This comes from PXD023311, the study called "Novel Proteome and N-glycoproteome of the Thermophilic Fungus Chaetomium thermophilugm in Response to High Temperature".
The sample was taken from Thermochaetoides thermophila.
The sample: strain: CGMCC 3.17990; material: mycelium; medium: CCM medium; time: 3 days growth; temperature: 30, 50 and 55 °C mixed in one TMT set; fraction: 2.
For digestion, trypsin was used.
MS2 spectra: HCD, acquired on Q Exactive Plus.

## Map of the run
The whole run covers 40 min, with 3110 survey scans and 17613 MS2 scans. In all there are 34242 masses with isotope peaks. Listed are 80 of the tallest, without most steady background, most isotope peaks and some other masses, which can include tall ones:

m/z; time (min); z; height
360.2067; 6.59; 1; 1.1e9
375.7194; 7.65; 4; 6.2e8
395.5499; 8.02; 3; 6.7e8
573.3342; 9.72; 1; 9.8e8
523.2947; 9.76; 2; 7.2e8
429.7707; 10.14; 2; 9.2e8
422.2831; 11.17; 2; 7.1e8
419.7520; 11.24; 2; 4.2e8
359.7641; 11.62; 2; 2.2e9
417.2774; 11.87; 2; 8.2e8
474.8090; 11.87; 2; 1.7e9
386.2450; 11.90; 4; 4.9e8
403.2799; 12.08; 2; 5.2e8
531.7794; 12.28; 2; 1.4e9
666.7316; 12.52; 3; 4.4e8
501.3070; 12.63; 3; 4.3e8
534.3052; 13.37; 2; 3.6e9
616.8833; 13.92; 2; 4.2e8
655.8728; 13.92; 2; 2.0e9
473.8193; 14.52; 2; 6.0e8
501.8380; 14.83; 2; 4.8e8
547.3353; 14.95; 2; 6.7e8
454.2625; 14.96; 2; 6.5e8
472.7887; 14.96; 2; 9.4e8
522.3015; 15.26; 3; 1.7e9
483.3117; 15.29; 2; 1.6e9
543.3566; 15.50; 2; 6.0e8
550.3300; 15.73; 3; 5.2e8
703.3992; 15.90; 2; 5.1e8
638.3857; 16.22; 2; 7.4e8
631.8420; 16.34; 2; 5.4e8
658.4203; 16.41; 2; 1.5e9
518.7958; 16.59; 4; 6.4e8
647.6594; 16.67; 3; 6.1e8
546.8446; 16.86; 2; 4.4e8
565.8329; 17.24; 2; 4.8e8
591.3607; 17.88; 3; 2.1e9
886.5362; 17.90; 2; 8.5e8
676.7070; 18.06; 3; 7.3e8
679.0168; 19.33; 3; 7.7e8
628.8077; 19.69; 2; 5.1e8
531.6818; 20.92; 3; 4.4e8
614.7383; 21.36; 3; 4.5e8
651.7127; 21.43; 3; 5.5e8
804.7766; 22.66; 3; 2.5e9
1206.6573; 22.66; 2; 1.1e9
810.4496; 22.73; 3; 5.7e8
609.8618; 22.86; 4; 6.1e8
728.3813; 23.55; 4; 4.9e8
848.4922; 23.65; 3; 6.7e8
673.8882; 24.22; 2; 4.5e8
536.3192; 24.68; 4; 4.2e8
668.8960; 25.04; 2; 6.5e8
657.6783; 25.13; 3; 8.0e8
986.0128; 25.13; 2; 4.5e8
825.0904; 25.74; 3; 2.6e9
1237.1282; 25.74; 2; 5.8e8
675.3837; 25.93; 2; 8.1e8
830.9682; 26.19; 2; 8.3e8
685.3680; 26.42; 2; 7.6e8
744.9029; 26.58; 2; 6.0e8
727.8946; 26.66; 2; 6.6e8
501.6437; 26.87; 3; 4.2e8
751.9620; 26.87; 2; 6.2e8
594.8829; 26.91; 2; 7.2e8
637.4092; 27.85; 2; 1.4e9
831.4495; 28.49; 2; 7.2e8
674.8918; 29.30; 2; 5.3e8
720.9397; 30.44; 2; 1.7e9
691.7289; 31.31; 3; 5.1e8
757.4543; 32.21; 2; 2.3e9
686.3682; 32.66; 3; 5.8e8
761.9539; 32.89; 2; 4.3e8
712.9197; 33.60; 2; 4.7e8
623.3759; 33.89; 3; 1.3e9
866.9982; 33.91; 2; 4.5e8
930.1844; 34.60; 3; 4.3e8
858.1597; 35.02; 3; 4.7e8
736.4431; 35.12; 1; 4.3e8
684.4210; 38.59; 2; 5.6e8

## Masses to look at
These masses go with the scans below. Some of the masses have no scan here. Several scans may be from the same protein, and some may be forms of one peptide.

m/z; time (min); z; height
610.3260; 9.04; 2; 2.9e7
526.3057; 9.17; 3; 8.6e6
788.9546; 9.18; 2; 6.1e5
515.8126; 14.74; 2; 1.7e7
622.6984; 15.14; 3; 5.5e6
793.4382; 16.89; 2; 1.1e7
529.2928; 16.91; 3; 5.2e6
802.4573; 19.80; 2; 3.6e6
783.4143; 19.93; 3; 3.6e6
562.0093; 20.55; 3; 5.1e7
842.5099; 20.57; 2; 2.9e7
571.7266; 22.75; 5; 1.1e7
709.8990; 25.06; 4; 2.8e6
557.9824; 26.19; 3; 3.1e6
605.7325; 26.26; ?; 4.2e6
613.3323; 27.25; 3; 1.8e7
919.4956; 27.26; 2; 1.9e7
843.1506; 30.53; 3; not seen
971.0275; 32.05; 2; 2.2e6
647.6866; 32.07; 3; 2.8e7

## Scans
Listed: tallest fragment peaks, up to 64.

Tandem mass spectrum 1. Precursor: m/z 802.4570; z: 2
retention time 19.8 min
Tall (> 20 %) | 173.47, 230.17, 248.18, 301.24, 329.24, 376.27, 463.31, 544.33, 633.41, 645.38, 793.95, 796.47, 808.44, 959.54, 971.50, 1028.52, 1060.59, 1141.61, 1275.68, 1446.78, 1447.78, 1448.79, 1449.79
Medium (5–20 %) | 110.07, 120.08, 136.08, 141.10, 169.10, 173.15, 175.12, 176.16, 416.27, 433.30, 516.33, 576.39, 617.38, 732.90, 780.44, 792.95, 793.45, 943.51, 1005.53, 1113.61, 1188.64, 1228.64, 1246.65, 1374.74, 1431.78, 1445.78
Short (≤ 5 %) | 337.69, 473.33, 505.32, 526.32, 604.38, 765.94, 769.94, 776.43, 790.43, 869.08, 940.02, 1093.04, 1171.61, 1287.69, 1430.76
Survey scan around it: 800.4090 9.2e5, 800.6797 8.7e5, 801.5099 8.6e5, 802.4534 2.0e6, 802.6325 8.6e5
Plausible peptides:
1. [TMT6plex]-VSQTYYGISK[TMT6plex] (0.99)
Protein: Putative calcium ion binding protein (CTHT_0015240, G0S1Y0, Chaetomium thermophilum)
Matched peaks:
  136.08 imm. Y
  230.17 cleaved tag
  301.24 a1
  329.24 b1
  376.27 y1
  416.27 b2
  463.31 y2
  516.33 a3
  526.32 b3-H2O
  544.33 b3
  576.39 y3
  617.38 a4
  633.41 y4
  645.38 b4
  780.44 a5
  790.43 b5-H2O
  793.45 prec-H2O++
  793.95 prec-H2O++ 13C
  796.47 y5
  808.44 b5
  943.51 a6
  959.54 y6
  971.50 b6
  1028.52 b7
  1060.59 y7
  1113.61 a8
  1141.61 b8
  1171.61 y8-NH3
  1188.64 y8
  1228.64 b9
  1275.68 y9

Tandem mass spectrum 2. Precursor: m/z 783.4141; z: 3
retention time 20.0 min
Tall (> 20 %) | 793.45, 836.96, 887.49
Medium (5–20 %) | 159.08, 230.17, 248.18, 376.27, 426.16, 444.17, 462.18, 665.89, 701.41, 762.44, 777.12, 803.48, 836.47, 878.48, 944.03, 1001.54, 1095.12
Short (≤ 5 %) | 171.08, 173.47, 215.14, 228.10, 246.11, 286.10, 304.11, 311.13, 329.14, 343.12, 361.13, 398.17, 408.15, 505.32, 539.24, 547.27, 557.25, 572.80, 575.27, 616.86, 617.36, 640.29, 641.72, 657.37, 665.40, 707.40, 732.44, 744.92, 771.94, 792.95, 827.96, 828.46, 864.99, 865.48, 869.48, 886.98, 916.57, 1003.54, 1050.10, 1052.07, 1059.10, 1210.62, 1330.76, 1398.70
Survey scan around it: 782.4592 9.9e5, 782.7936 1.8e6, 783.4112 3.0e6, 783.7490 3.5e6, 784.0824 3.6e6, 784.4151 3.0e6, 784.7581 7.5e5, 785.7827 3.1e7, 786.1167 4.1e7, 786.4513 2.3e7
Plausible peptides:
1. TGSTDITSPSAPQLRPFTDK[TMT6plex] (0.99)
Protein: Putative calcium ion binding protein (CTHT_0015240, G0S1Y0, Chaetomium thermophilum)
Matched peaks:
  159.08 b2
  215.14 int(IT)
  228.10 b3-H2O
  230.17 cleaved tag
  246.11 b3
  286.10 int(STD-H2O)
  304.11 int(STD)
  329.14 b4-H2O
  361.13 int(GSTD)
  376.27 y1
  444.17 b5-H2O
  462.18 b5
  547.27 a6
  557.25 b6-H2O
  575.27 b6
  617.36 y8++
  657.37 y9-NH3++
  665.89 y9++
  701.41 y10++
  744.92 y11++
  793.45 y12++
  827.96 y13-H2O++
  828.46 y13-NH3++
  836.47 y5
  836.96 y13++
  878.48 y14-H2O++
  887.49 y14++
  944.03 y15++
  1001.54 y16++
  1052.07 y17++
  1330.76 y9

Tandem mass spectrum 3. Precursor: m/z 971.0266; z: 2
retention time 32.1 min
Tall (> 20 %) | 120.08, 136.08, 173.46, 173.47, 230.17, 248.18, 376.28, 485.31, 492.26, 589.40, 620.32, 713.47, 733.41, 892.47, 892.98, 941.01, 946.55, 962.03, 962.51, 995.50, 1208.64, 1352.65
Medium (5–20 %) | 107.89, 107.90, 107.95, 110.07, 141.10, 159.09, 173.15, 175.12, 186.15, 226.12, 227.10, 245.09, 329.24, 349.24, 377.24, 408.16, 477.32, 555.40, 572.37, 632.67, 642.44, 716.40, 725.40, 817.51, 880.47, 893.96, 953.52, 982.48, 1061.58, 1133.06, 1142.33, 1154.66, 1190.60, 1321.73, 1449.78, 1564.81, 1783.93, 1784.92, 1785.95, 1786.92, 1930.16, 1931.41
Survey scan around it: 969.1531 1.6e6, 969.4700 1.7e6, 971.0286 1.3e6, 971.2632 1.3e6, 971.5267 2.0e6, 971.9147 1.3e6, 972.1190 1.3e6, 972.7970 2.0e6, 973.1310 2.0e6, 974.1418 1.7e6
Plausible peptides:
1. [TMT6plex]-FDQLFDELDK[TMT6plex]GR (0.99)
Protein: Putative calcium ion binding protein (CTHT_0015240, G0S1Y0, Chaetomium thermophilum)
Matched peaks:
  120.08 imm. F
  175.12 y1
  230.17 cleaved tag
  349.24 a1
  377.24 b1
  492.26 b2
  572.37 y3-NH3
  589.40 y3
  620.32 b3
  716.40 y10-H2O++
  725.40 y10++
  733.41 b4
  817.51 y5
  880.47 b5
  946.55 y6
  962.03 prec-H2O++
  962.51 prec-NH3++
  995.50 b6
  1061.58 y7
  1208.64 y8
  1321.73 y9
  1352.65 b9
  1449.78 y10
  1564.81 y11

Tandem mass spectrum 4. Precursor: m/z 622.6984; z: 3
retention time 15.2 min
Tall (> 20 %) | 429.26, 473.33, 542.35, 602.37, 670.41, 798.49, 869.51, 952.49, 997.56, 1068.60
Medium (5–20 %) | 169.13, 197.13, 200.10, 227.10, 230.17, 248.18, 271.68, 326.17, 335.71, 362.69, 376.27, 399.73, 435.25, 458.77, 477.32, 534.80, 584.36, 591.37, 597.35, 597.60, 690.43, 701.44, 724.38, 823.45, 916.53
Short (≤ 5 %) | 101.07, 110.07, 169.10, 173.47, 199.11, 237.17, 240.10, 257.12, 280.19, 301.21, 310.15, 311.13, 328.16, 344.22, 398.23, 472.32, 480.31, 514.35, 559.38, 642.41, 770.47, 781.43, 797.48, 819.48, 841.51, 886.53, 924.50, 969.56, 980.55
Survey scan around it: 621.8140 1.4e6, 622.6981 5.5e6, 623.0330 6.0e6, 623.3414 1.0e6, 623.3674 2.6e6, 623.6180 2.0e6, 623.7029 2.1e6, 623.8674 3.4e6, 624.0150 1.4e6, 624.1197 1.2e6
Plausible peptides:
1. [TMT6plex]-AQLQQAQAPVEPK[TMT6plex] (0.99)
Protein: non-specific serine/threonine protein kinase (CTHT_0070950, G0SFI5, Chaetomium thermophilum)
Matched peaks:
  101.07 imm. Q
  169.10 int(AP)
  169.13 int(PV-CO)
  197.13 int(PV)
  199.11 int(EP-CO)
  200.10 int(QA)
  227.10 int(EP)
  230.17 cleaved tag
  237.17 y2++
  257.12 int(QQ)
  301.21 b1
  326.17 int(PVE)
  328.16 int(QQA)
  376.27 y1
  429.26 b2
  473.33 y2
  514.35 a3
  542.35 b3
  584.36 y3-H2O
  602.37 y3
  642.41 a4
  670.41 b4
  701.44 y4
  781.43 b5-NH3
  798.49 y5
  841.51 a6
  869.51 b6
  969.56 a7
  997.56 b7
  1068.60 b8
Looks chimeric with: [TMT6plex]-HLEDVEPEVNTK[TMT6plex] [z=3] - y2 477.32, b2 480.31, y3 591.37, y4 690.43, b4 724.38, y5 819.48, b5 823.45, y6 916.53, b6 952.49

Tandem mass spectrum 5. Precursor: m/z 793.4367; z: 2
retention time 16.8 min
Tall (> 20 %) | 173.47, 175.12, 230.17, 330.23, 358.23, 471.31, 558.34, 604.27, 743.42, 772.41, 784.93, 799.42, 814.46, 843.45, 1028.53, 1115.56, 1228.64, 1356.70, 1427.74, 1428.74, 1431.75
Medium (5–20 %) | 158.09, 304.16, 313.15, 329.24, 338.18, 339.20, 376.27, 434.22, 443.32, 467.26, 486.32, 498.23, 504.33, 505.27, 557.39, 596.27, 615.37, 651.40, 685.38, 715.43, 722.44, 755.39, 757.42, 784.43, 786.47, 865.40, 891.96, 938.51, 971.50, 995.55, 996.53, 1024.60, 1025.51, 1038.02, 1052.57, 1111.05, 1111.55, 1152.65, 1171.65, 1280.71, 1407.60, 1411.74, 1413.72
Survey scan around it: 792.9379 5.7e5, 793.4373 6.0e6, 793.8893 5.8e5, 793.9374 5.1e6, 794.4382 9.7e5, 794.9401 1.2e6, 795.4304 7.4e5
Plausible peptides:
1. [TMT6plex]-QLSGQAPLQQMR (0.99)
Protein: Putative calcium ion binding protein (CTHT_0015240, G0S1Y0, Chaetomium thermophilum)
Matched peaks:
  158.09 y1-NH3
  175.12 y1
  230.17 cleaved tag
  330.23 a1
  339.20 int(PLQ)
  358.23 b1
  434.22 y3
  443.32 a2
  467.26 int(PLQQ)
  471.31 b2
  558.34 b3
  615.37 b4
  715.43 a5
  743.42 b5
  755.39 y6-NH3
  772.41 y6
  784.43 prec-H2O++
  784.93 prec-NH3++
  786.47 a6
  814.46 b6
  843.45 y7
  971.50 y8
  1024.60 b8
  1028.53 y9
  1115.56 y10
  1152.65 b9
  1228.64 y11
  1280.71 b10
  1411.74 b11

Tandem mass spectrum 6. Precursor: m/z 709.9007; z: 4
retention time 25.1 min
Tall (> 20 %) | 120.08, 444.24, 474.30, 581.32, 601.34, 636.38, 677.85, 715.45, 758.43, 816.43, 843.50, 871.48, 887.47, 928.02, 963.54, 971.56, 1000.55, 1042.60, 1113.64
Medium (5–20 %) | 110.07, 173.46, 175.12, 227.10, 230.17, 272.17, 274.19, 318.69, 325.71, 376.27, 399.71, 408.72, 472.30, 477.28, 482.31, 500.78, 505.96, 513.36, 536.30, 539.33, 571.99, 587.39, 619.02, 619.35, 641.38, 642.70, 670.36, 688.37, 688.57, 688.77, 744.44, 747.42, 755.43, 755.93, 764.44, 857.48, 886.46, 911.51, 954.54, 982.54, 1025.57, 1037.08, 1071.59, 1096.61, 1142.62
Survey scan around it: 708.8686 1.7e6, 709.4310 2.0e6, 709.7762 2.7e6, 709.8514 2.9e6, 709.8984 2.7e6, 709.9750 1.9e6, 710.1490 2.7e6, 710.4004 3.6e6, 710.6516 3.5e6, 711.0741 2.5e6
Plausible peptides:
1. [TMT6plex]-LIGHAQNGREPLPELAFQPGPLPR (0.98)
Protein: Putative calcium ion binding protein (CTHT_0015240, G0S1Y0, Chaetomium thermophilum)
Matched peaks:
  110.07 imm. H
  120.08 imm. F
  175.12 y1
  227.10 int(EP)
  230.17 cleaved tag
  272.17 y2
  318.69 y6++
  325.71 b4++
  482.31 y4
  505.96 b12+++
  513.36 b3
  539.33 y5
  581.32 b14+++
  619.02 b15+++
  619.35 y6-NH3
  636.38 y6
  642.70 b16+++
  747.42 y7-NH3
  758.43 b12++
  764.44 y7
  871.48 b14++
  911.51 y8
  928.02 b15++
  954.54 b16-H2O++
  982.54 y9
  1037.08 b17++

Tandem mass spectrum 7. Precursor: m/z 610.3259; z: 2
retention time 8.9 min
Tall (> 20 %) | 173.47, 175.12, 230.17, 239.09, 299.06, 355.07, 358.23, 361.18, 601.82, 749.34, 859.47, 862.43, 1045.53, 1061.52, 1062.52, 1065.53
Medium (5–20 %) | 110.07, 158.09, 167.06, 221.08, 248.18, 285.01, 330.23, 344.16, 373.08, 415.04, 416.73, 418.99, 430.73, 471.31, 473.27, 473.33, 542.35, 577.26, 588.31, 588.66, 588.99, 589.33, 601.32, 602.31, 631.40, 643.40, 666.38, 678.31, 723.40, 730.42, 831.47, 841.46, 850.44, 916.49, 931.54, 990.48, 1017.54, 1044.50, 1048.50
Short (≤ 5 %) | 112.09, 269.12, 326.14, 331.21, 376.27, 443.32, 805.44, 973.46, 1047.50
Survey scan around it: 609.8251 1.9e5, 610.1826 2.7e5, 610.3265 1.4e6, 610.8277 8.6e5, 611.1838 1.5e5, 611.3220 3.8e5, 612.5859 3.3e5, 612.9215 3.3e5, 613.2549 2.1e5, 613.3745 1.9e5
Plausible peptides:
1. [TMT6plex]-QLATSEGER (0.99)
Protein: Putative calcium ion binding protein (CTHT_0015240, G0S1Y0, Chaetomium thermophilum)
Matched peaks:
  112.09 imm. R-NH3
  158.09 y1-NH3
  175.12 y1
  230.17 cleaved tag
  330.23 a1
  344.16 y3-NH3
  358.23 b1
  361.18 y3
  443.32 a2
  471.31 b2
  542.35 b3
  577.26 y5
  601.32 prec-H2O++
  601.82 prec-NH3++
  643.40 b4
  678.31 y6
  730.42 b5
  749.34 y7
  831.47 a6
  841.46 b6-H2O
  859.47 b6
  862.43 y8
  916.49 b7
  1017.54 a8
  1045.53 b8

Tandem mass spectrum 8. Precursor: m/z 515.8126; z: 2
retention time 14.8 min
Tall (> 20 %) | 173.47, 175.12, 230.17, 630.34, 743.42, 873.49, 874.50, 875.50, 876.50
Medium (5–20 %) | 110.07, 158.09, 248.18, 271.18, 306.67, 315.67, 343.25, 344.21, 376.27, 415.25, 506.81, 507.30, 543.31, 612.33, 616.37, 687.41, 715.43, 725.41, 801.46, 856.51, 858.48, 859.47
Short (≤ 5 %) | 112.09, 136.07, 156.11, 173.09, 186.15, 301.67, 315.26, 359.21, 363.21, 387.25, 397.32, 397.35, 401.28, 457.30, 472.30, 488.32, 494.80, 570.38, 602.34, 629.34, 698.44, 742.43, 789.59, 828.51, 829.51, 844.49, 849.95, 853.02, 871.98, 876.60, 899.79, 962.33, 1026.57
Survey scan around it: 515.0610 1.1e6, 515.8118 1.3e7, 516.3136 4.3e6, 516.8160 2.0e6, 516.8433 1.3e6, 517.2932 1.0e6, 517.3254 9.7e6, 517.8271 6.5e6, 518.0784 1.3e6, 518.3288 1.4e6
Plausible peptides:
1. [TMT6plex]-NAQSLLR (0.99)
Protein: Methyltransferase type 11 domain-containing protein (CTHT_0062290, G0SE37, Chaetomium thermophilum)
Matched peaks:
  112.09 imm. R-NH3
  158.09 y1-NH3
  175.12 y1
  230.17 cleaved tag
  271.18 y2-NH3
  344.21 b1
  387.25 a2
  401.28 y3
  415.25 b2
  488.32 y4
  506.81 prec-H2O++
  507.30 prec-NH3++
  543.31 b3
  602.34 a4
  612.33 b4-H2O
  616.37 y5
  630.34 b4
  687.41 y6
  715.43 a5
  725.41 b5-H2O
  743.42 b5
  828.51 a6
  856.51 b6

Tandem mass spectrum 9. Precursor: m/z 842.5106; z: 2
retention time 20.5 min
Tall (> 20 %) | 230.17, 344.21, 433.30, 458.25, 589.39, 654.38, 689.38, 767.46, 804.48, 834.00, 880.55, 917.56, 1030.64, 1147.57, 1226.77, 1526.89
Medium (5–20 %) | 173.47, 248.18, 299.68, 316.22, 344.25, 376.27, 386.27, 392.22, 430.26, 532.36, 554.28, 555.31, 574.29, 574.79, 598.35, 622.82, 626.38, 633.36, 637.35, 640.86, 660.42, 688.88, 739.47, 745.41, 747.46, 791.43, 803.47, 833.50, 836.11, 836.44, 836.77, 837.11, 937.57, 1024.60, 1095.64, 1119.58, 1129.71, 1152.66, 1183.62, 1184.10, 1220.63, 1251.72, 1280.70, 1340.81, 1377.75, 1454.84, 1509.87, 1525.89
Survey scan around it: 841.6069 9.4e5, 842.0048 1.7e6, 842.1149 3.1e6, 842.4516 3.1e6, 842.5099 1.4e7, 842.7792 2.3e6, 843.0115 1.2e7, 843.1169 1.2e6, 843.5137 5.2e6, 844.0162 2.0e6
Plausible peptides:
1. [TMT6plex]-NNPVLIGSAGVGK[TMT6plex] (0.99)
Protein: Putative heat shock protein (CTHT_0058070, G0SCQ6, Chaetomium thermophilum)
Matched peaks:
  230.17 cleaved tag
  316.22 a1
  344.21 b1
  376.27 y1
  430.26 a2
  433.30 y2
  458.25 b2
  532.36 y3
  555.31 b3
  589.39 y4
  626.38 a4
  637.35 b4-NH3
  654.38 b4
  660.42 y5
  739.47 a5
  747.46 y6
  767.46 b5
  804.48 y7
  833.50 prec-H2O++
  834.00 prec-NH3++
  880.55 b6
  917.56 y8
  937.57 b7
  1024.60 b8
  1030.64 y9
  1095.64 b9
  1129.71 y10
  1152.66 b10
  1226.77 y11
  1251.72 b11
  1340.81 y12

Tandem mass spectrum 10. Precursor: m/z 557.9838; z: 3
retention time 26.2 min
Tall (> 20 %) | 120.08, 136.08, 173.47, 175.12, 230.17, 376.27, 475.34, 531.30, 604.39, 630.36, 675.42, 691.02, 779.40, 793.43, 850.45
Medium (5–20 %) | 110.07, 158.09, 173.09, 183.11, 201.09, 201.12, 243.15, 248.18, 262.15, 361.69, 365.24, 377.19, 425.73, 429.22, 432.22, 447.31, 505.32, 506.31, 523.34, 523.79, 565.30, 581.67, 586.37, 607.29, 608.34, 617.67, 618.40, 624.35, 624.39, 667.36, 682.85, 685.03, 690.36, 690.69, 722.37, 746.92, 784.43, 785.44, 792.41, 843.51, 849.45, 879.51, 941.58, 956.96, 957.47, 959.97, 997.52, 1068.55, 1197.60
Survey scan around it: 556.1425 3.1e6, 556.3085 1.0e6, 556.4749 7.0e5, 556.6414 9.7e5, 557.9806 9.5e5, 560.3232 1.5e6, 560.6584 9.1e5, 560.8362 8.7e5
Plausible peptides:
1. [TMT6plex]-SDVVYGFAEVK[TMT6plex] (0.99)
Protein: non-specific serine/threonine protein kinase (CTHT_0070950, G0SFI5, Chaetomium thermophilum)
Matched peaks:
  120.08 imm. F
  136.08 imm. Y
  173.09 int(AE-CO)
  201.09 int(AE)
  230.17 cleaved tag
  376.27 y1
  432.22 b2
  475.34 y2
  531.30 b3
  586.37 y3-H2O
  604.39 y3
  630.36 b4
  675.42 y4
  793.43 b5
  850.45 b6
  879.51 y6
  997.52 b7
  1068.55 b8
  1197.60 b9

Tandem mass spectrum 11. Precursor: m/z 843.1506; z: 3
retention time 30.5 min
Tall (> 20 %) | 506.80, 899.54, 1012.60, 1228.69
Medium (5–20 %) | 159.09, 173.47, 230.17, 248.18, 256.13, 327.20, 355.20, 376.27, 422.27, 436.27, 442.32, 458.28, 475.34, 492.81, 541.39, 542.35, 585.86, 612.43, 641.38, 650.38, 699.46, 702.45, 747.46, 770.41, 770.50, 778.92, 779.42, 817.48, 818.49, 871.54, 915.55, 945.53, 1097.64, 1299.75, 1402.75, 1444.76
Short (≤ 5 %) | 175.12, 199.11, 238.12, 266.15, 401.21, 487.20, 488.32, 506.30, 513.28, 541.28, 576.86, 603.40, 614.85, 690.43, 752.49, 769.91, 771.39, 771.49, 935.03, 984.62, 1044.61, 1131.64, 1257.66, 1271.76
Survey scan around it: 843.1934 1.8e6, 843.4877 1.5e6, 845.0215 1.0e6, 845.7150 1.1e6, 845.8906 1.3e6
Plausible peptides:
1. [TMT6plex]-RFQPIIVSEPSVQDTISILR (0.99)
Protein: Putative heat shock protein (CTHT_0058070, G0SCQ6, Chaetomium thermophilum)
Matched peaks:
  175.12 y1
  230.17 cleaved tag
  436.27 b5++
  488.32 y4
  492.81 b6++
  542.35 b7++
  576.86 b8-H2O++
  585.86 b8++
  614.85 y11++
  641.38 b9-H2O++
  650.38 b9++
  702.45 y6
  817.48 y7
  871.54 b5
  945.53 y8
  984.62 b6
  1044.61 y9
  1131.64 y10
  1228.69 y11
  1271.76 a9
  1299.75 b9
  1444.76 y13

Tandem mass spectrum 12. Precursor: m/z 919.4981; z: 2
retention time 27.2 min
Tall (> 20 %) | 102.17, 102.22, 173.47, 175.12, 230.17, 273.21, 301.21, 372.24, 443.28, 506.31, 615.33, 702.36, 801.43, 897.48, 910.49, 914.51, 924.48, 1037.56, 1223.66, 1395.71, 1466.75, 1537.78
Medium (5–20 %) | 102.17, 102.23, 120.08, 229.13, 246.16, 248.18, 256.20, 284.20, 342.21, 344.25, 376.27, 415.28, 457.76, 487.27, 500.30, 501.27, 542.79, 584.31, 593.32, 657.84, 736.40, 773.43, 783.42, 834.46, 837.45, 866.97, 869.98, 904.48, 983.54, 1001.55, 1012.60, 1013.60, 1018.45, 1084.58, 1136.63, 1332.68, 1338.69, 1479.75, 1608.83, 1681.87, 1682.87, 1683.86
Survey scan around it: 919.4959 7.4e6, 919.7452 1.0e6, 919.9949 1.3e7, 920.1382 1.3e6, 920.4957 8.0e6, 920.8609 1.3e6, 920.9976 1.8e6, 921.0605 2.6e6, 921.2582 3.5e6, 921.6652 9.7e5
Plausible peptides:
1. [TMT6plex]-AAAGDSVLSTTEFLAR (0.99)
Protein: t-SNARE coiled-coil homology domain-containing protein (CTHT_0062890, G0SE89, Chaetomium thermophilum)
Matched peaks:
  120.08 imm. F
  175.12 y1
  229.13 y2-NH3
  230.17 cleaved tag
  246.16 y2
  273.21 a1
  301.21 b1
  342.21 y3-NH3
  344.25 a2
  372.24 b2
  415.28 a3
  443.28 b3
  500.30 b4
  506.31 y4
  615.33 b5
  702.36 b6
  736.40 y6
  773.43 a7
  783.42 b7-H2O
  801.43 b7
  837.45 y7
  910.49 prec-H2O++
  914.51 b8
  924.48 y8
  983.54 b9-H2O
  1001.55 b9
  1037.56 y9
  1084.58 b10-H2O
  1136.63 y10
  1223.66 y11
  1332.68 b12
  1338.69 y12
  1395.71 y13
  1466.75 y14
  1479.75 b13
  1537.78 y15

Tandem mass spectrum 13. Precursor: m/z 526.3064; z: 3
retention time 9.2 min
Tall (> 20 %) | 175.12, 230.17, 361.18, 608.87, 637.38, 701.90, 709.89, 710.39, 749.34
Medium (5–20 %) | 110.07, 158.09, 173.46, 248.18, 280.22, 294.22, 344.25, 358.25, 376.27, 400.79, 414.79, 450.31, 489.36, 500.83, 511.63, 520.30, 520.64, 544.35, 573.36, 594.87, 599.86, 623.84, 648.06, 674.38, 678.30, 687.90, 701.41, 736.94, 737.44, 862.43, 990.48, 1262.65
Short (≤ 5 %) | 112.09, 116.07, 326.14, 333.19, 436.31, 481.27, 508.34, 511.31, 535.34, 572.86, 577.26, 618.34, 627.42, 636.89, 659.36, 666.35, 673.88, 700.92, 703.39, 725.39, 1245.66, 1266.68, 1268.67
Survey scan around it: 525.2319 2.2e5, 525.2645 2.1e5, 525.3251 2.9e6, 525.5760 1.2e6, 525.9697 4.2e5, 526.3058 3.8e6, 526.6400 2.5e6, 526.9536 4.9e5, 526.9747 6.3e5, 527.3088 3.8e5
Compared with scan 7, this peptide measures about 357.26 Da heavier. Recurring here: that scan's y1, y3, y5, y6, y7 and y8.
Plausible peptides:
1. [TMT6plex]-K[TMT6plex]QLATSEGER (0.99)
Protein: Putative calcium ion binding protein (CTHT_0015240, G0S1Y0, Chaetomium thermophilum)
Matched peaks:
  112.09 imm. R-NH3
  158.09 y1-NH3
  175.12 y1
  230.17 cleaved tag
  294.22 b1++
  358.25 b2++
  361.18 y3
  414.79 b3++
  450.31 b4++
  500.83 b5++
  520.30 prec-H2O+++
  520.64 prec-NH3+++
  535.34 b6-H2O++
  544.35 b6++
  577.26 y5
  599.86 b7-H2O++
  608.87 b7++
  637.38 b8++
  678.30 y6
  701.90 b9++
  749.34 y7
  862.43 y8
  990.48 y9

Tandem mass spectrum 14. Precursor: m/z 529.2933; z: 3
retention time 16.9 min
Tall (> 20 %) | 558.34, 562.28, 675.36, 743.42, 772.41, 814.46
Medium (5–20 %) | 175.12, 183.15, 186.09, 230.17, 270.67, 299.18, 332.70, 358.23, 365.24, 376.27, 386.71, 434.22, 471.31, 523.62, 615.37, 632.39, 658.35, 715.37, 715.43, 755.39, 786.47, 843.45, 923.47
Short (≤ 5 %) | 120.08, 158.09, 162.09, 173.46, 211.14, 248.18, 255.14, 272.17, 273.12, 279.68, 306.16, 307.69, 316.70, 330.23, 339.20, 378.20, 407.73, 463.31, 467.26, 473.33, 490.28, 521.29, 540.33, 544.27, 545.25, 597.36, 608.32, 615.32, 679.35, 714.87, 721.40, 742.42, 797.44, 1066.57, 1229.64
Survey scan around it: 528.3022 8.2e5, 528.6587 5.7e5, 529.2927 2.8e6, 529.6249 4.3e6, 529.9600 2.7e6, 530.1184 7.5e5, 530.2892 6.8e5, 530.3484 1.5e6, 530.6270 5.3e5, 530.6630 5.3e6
Same neutral mass as scan 5, at another charge and at about the same time. The peaks in common include that scan's b3, b4, b5, b6, y1, y3, y6 and y7.
Plausible peptides:
1. [TMT6plex]-QLSGQAPLQQMR (0.99)
Protein: Putative calcium ion binding protein (CTHT_0015240, G0S1Y0, Chaetomium thermophilum)
Matched peaks:
  158.09 y1-NH3
  175.12 y1
  183.15 int(PL-CO)
  186.09 int(GQ)
  211.14 int(PL)
  230.17 cleaved tag
  273.12 int(SGQ)
  306.16 y2
  330.23 a1
  339.20 int(PLQ)
  358.23 b1
  378.20 y6-NH3++
  386.71 y6++
  434.22 y3
  467.26 int(PLQQ)
  471.31 b2
  523.62 prec-NH3+++
  540.33 b3-H2O
  544.27 y4-H2O
  545.25 y4-NH3
  558.34 b3
  562.28 y4
  597.36 b4-H2O
  615.37 b4
  675.36 y5
  715.43 a5
  743.42 b5
  755.39 y6-NH3
  772.41 y6
  786.47 a6
  797.44 b6-NH3
  814.46 b6
  843.45 y7

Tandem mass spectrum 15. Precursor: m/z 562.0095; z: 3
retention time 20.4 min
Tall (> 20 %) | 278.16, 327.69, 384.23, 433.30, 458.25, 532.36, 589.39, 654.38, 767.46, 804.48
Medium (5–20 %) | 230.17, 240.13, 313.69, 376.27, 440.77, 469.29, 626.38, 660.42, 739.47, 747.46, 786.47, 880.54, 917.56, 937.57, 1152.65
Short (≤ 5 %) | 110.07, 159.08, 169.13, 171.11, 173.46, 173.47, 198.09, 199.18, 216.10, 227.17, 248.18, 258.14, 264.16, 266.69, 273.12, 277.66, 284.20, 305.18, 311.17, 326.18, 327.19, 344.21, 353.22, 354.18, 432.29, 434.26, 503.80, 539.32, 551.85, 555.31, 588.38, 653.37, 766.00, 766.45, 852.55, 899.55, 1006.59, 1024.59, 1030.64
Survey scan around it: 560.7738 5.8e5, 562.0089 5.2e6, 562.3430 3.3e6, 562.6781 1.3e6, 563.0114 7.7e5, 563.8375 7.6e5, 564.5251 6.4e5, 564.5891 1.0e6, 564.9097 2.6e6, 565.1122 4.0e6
Same neutral mass as scan 9, in a different charge state and at about the same time. Shared peaks include scan 9's y2, y3, y4, y5, y6, y7, y8 and y9.
Plausible peptides:
1. [TMT6plex]-NNPVLIGSAGVGK[TMT6plex] (0.99)
Protein: Putative heat shock protein (CTHT_0058070, G0SCQ6, Chaetomium thermophilum)
Matched peaks:
  159.08 int(SA)
  171.11 int(IG)
  198.09 int(GSA-H2O)
  199.18 int(LI-CO)
  216.10 int(GSA)
  227.17 int(LI)
  230.17 cleaved tag
  240.13 int(IGS-H2O)
  258.14 int(IGS)
  266.69 y3++
  273.12 int(GSAG)
  284.20 int(LIG)
  311.17 int(NPV)
  344.21 b1
  376.27 y1
  433.30 y2
  458.25 b2
  532.36 y3
  555.31 b3
  589.39 y4
  626.38 a4
  654.38 b4
  660.42 y5
  739.47 a5
  747.46 y6
  767.46 b5
  786.47 y7-H2O
  804.48 y7
  852.55 a6
  880.54 b6
  899.55 y8-H2O
  917.56 y8
  937.57 b7
  1006.59 b8-H2O
  1024.59 b8
  1030.64 y9
  1152.65 b10

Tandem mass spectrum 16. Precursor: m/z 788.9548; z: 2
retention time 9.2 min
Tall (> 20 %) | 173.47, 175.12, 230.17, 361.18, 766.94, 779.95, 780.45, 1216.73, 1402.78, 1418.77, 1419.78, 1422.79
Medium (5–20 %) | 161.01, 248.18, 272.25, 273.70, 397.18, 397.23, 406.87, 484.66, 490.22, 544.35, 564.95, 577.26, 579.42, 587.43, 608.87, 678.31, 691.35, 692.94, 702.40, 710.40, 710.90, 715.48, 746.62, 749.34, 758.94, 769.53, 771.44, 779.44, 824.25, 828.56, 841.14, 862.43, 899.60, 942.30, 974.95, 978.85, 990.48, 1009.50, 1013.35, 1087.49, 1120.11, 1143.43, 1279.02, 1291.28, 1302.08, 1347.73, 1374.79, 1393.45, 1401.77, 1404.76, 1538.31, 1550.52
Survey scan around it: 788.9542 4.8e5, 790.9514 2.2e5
The same neutral mass as scan 13, at another charge and at about the same time. The peaks in common include scan 13's b7++, y1, y3, y5, y6, y7, y8 and y9.
Plausible peptides:
1. [TMT6plex]-K[TMT6plex]QLATSEGER (0.99)
Protein: Putative calcium ion binding protein (CTHT_0015240, G0S1Y0, Chaetomium thermophilum)
Matched peaks:
  175.12 y1
  230.17 cleaved tag
  361.18 y3
  490.22 y4
  544.35 b6++
  577.26 y5
  587.43 b1
  608.87 b7++
  678.31 y6
  715.48 b2
  749.34 y7
  779.95 prec-H2O++
  780.45 prec-NH3++
  828.56 b3
  862.43 y8
  899.60 b4
  990.48 y9
  1216.73 b7
  1374.79 a9
  1402.78 b9

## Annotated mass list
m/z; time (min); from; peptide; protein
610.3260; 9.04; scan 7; [TMT6plex]-QLATSEGER; Putative calcium ion binding protein (G0S1Y0)
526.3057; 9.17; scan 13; [TMT6plex]-K[TMT6plex]QLATSEGER; Putative calcium ion binding protein (G0S1Y0)
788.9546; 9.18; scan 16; [TMT6plex]-K[TMT6plex]QLATSEGER; Putative calcium ion binding protein (G0S1Y0)
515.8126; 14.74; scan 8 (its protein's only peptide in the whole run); [TMT6plex]-NAQSLLR; Methyltransferase type 11 domain-containing protein (G0SE37) (rests on one peptide)
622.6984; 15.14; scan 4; [TMT6plex]-AQLQQAQAPVEPK[TMT6plex]; non-specific serine/threonine protein kinase (G0SFI5)
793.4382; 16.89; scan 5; [TMT6plex]-QLSGQAPLQQMR; Putative calcium ion binding protein (G0S1Y0)
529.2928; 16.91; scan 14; [TMT6plex]-QLSGQAPLQQMR; Putative calcium ion binding protein (G0S1Y0)
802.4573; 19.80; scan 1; [TMT6plex]-VSQTYYGISK[TMT6plex]; Putative calcium ion binding protein (G0S1Y0)
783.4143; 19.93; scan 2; TGSTDITSPSAPQLRPFTDK[TMT6plex]; Putative calcium ion binding protein (G0S1Y0)
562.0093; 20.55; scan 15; [TMT6plex]-NNPVLIGSAGVGK[TMT6plex]; Putative heat shock protein (G0SCQ6)
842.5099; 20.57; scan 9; [TMT6plex]-NNPVLIGSAGVGK[TMT6plex]; Putative heat shock protein (G0SCQ6)
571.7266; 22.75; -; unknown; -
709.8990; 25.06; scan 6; [TMT6plex]-LIGHAQNGREPLPELAFQPGPLPR; Putative calcium ion binding protein (G0S1Y0)
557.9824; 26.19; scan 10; [TMT6plex]-SDVVYGFAEVK[TMT6plex]; non-specific serine/threonine protein kinase (G0SFI5)
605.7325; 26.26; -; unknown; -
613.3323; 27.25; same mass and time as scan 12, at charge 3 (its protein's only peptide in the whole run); [TMT6plex]-AAAGDSVLSTTEFLAR; t-SNARE coiled-coil homology domain-containing protein (G0SE89) (rests on one peptide)
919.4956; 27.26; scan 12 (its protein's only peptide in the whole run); [TMT6plex]-AAAGDSVLSTTEFLAR; t-SNARE coiled-coil homology domain-containing protein (G0SE89) (rests on one peptide)
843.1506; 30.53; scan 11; [TMT6plex]-RFQPIIVSEPSVQDTISILR; Putative heat shock protein (G0SCQ6)
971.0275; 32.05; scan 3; [TMT6plex]-FDQLFDELDK[TMT6plex]GR; Putative calcium ion binding protein (G0S1Y0)
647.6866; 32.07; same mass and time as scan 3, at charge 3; [TMT6plex]-FDQLFDELDK[TMT6plex]GR; Putative calcium ion binding protein (G0S1Y0)

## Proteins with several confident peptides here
- Scans 1, 2, 3, 5, 6, 7, 13, 14 and 16: 7 peptides of Putative calcium ion binding protein (CTHT_0015240, G0S1Y0, Chaetomium thermophilum). These scans cover residues 83-106, 258-269, 299-310, 668-677, 727-746 and 1246-1255 of its 1274 residues.
- Scans 4 and 10: 2 peptides of non-specific serine/threonine protein kinase (CTHT_0070950, G0SFI5, Chaetomium thermophilum). These scans cover residues 351-363 and 681-691 of its 1008 residues.
- Scans 9, 11 and 15: 2 peptides of Putative heat shock protein (CTHT_0058070, G0SCQ6, Chaetomium thermophilum). These scans cover residues 122-134 and 253-272 of its 802 residues.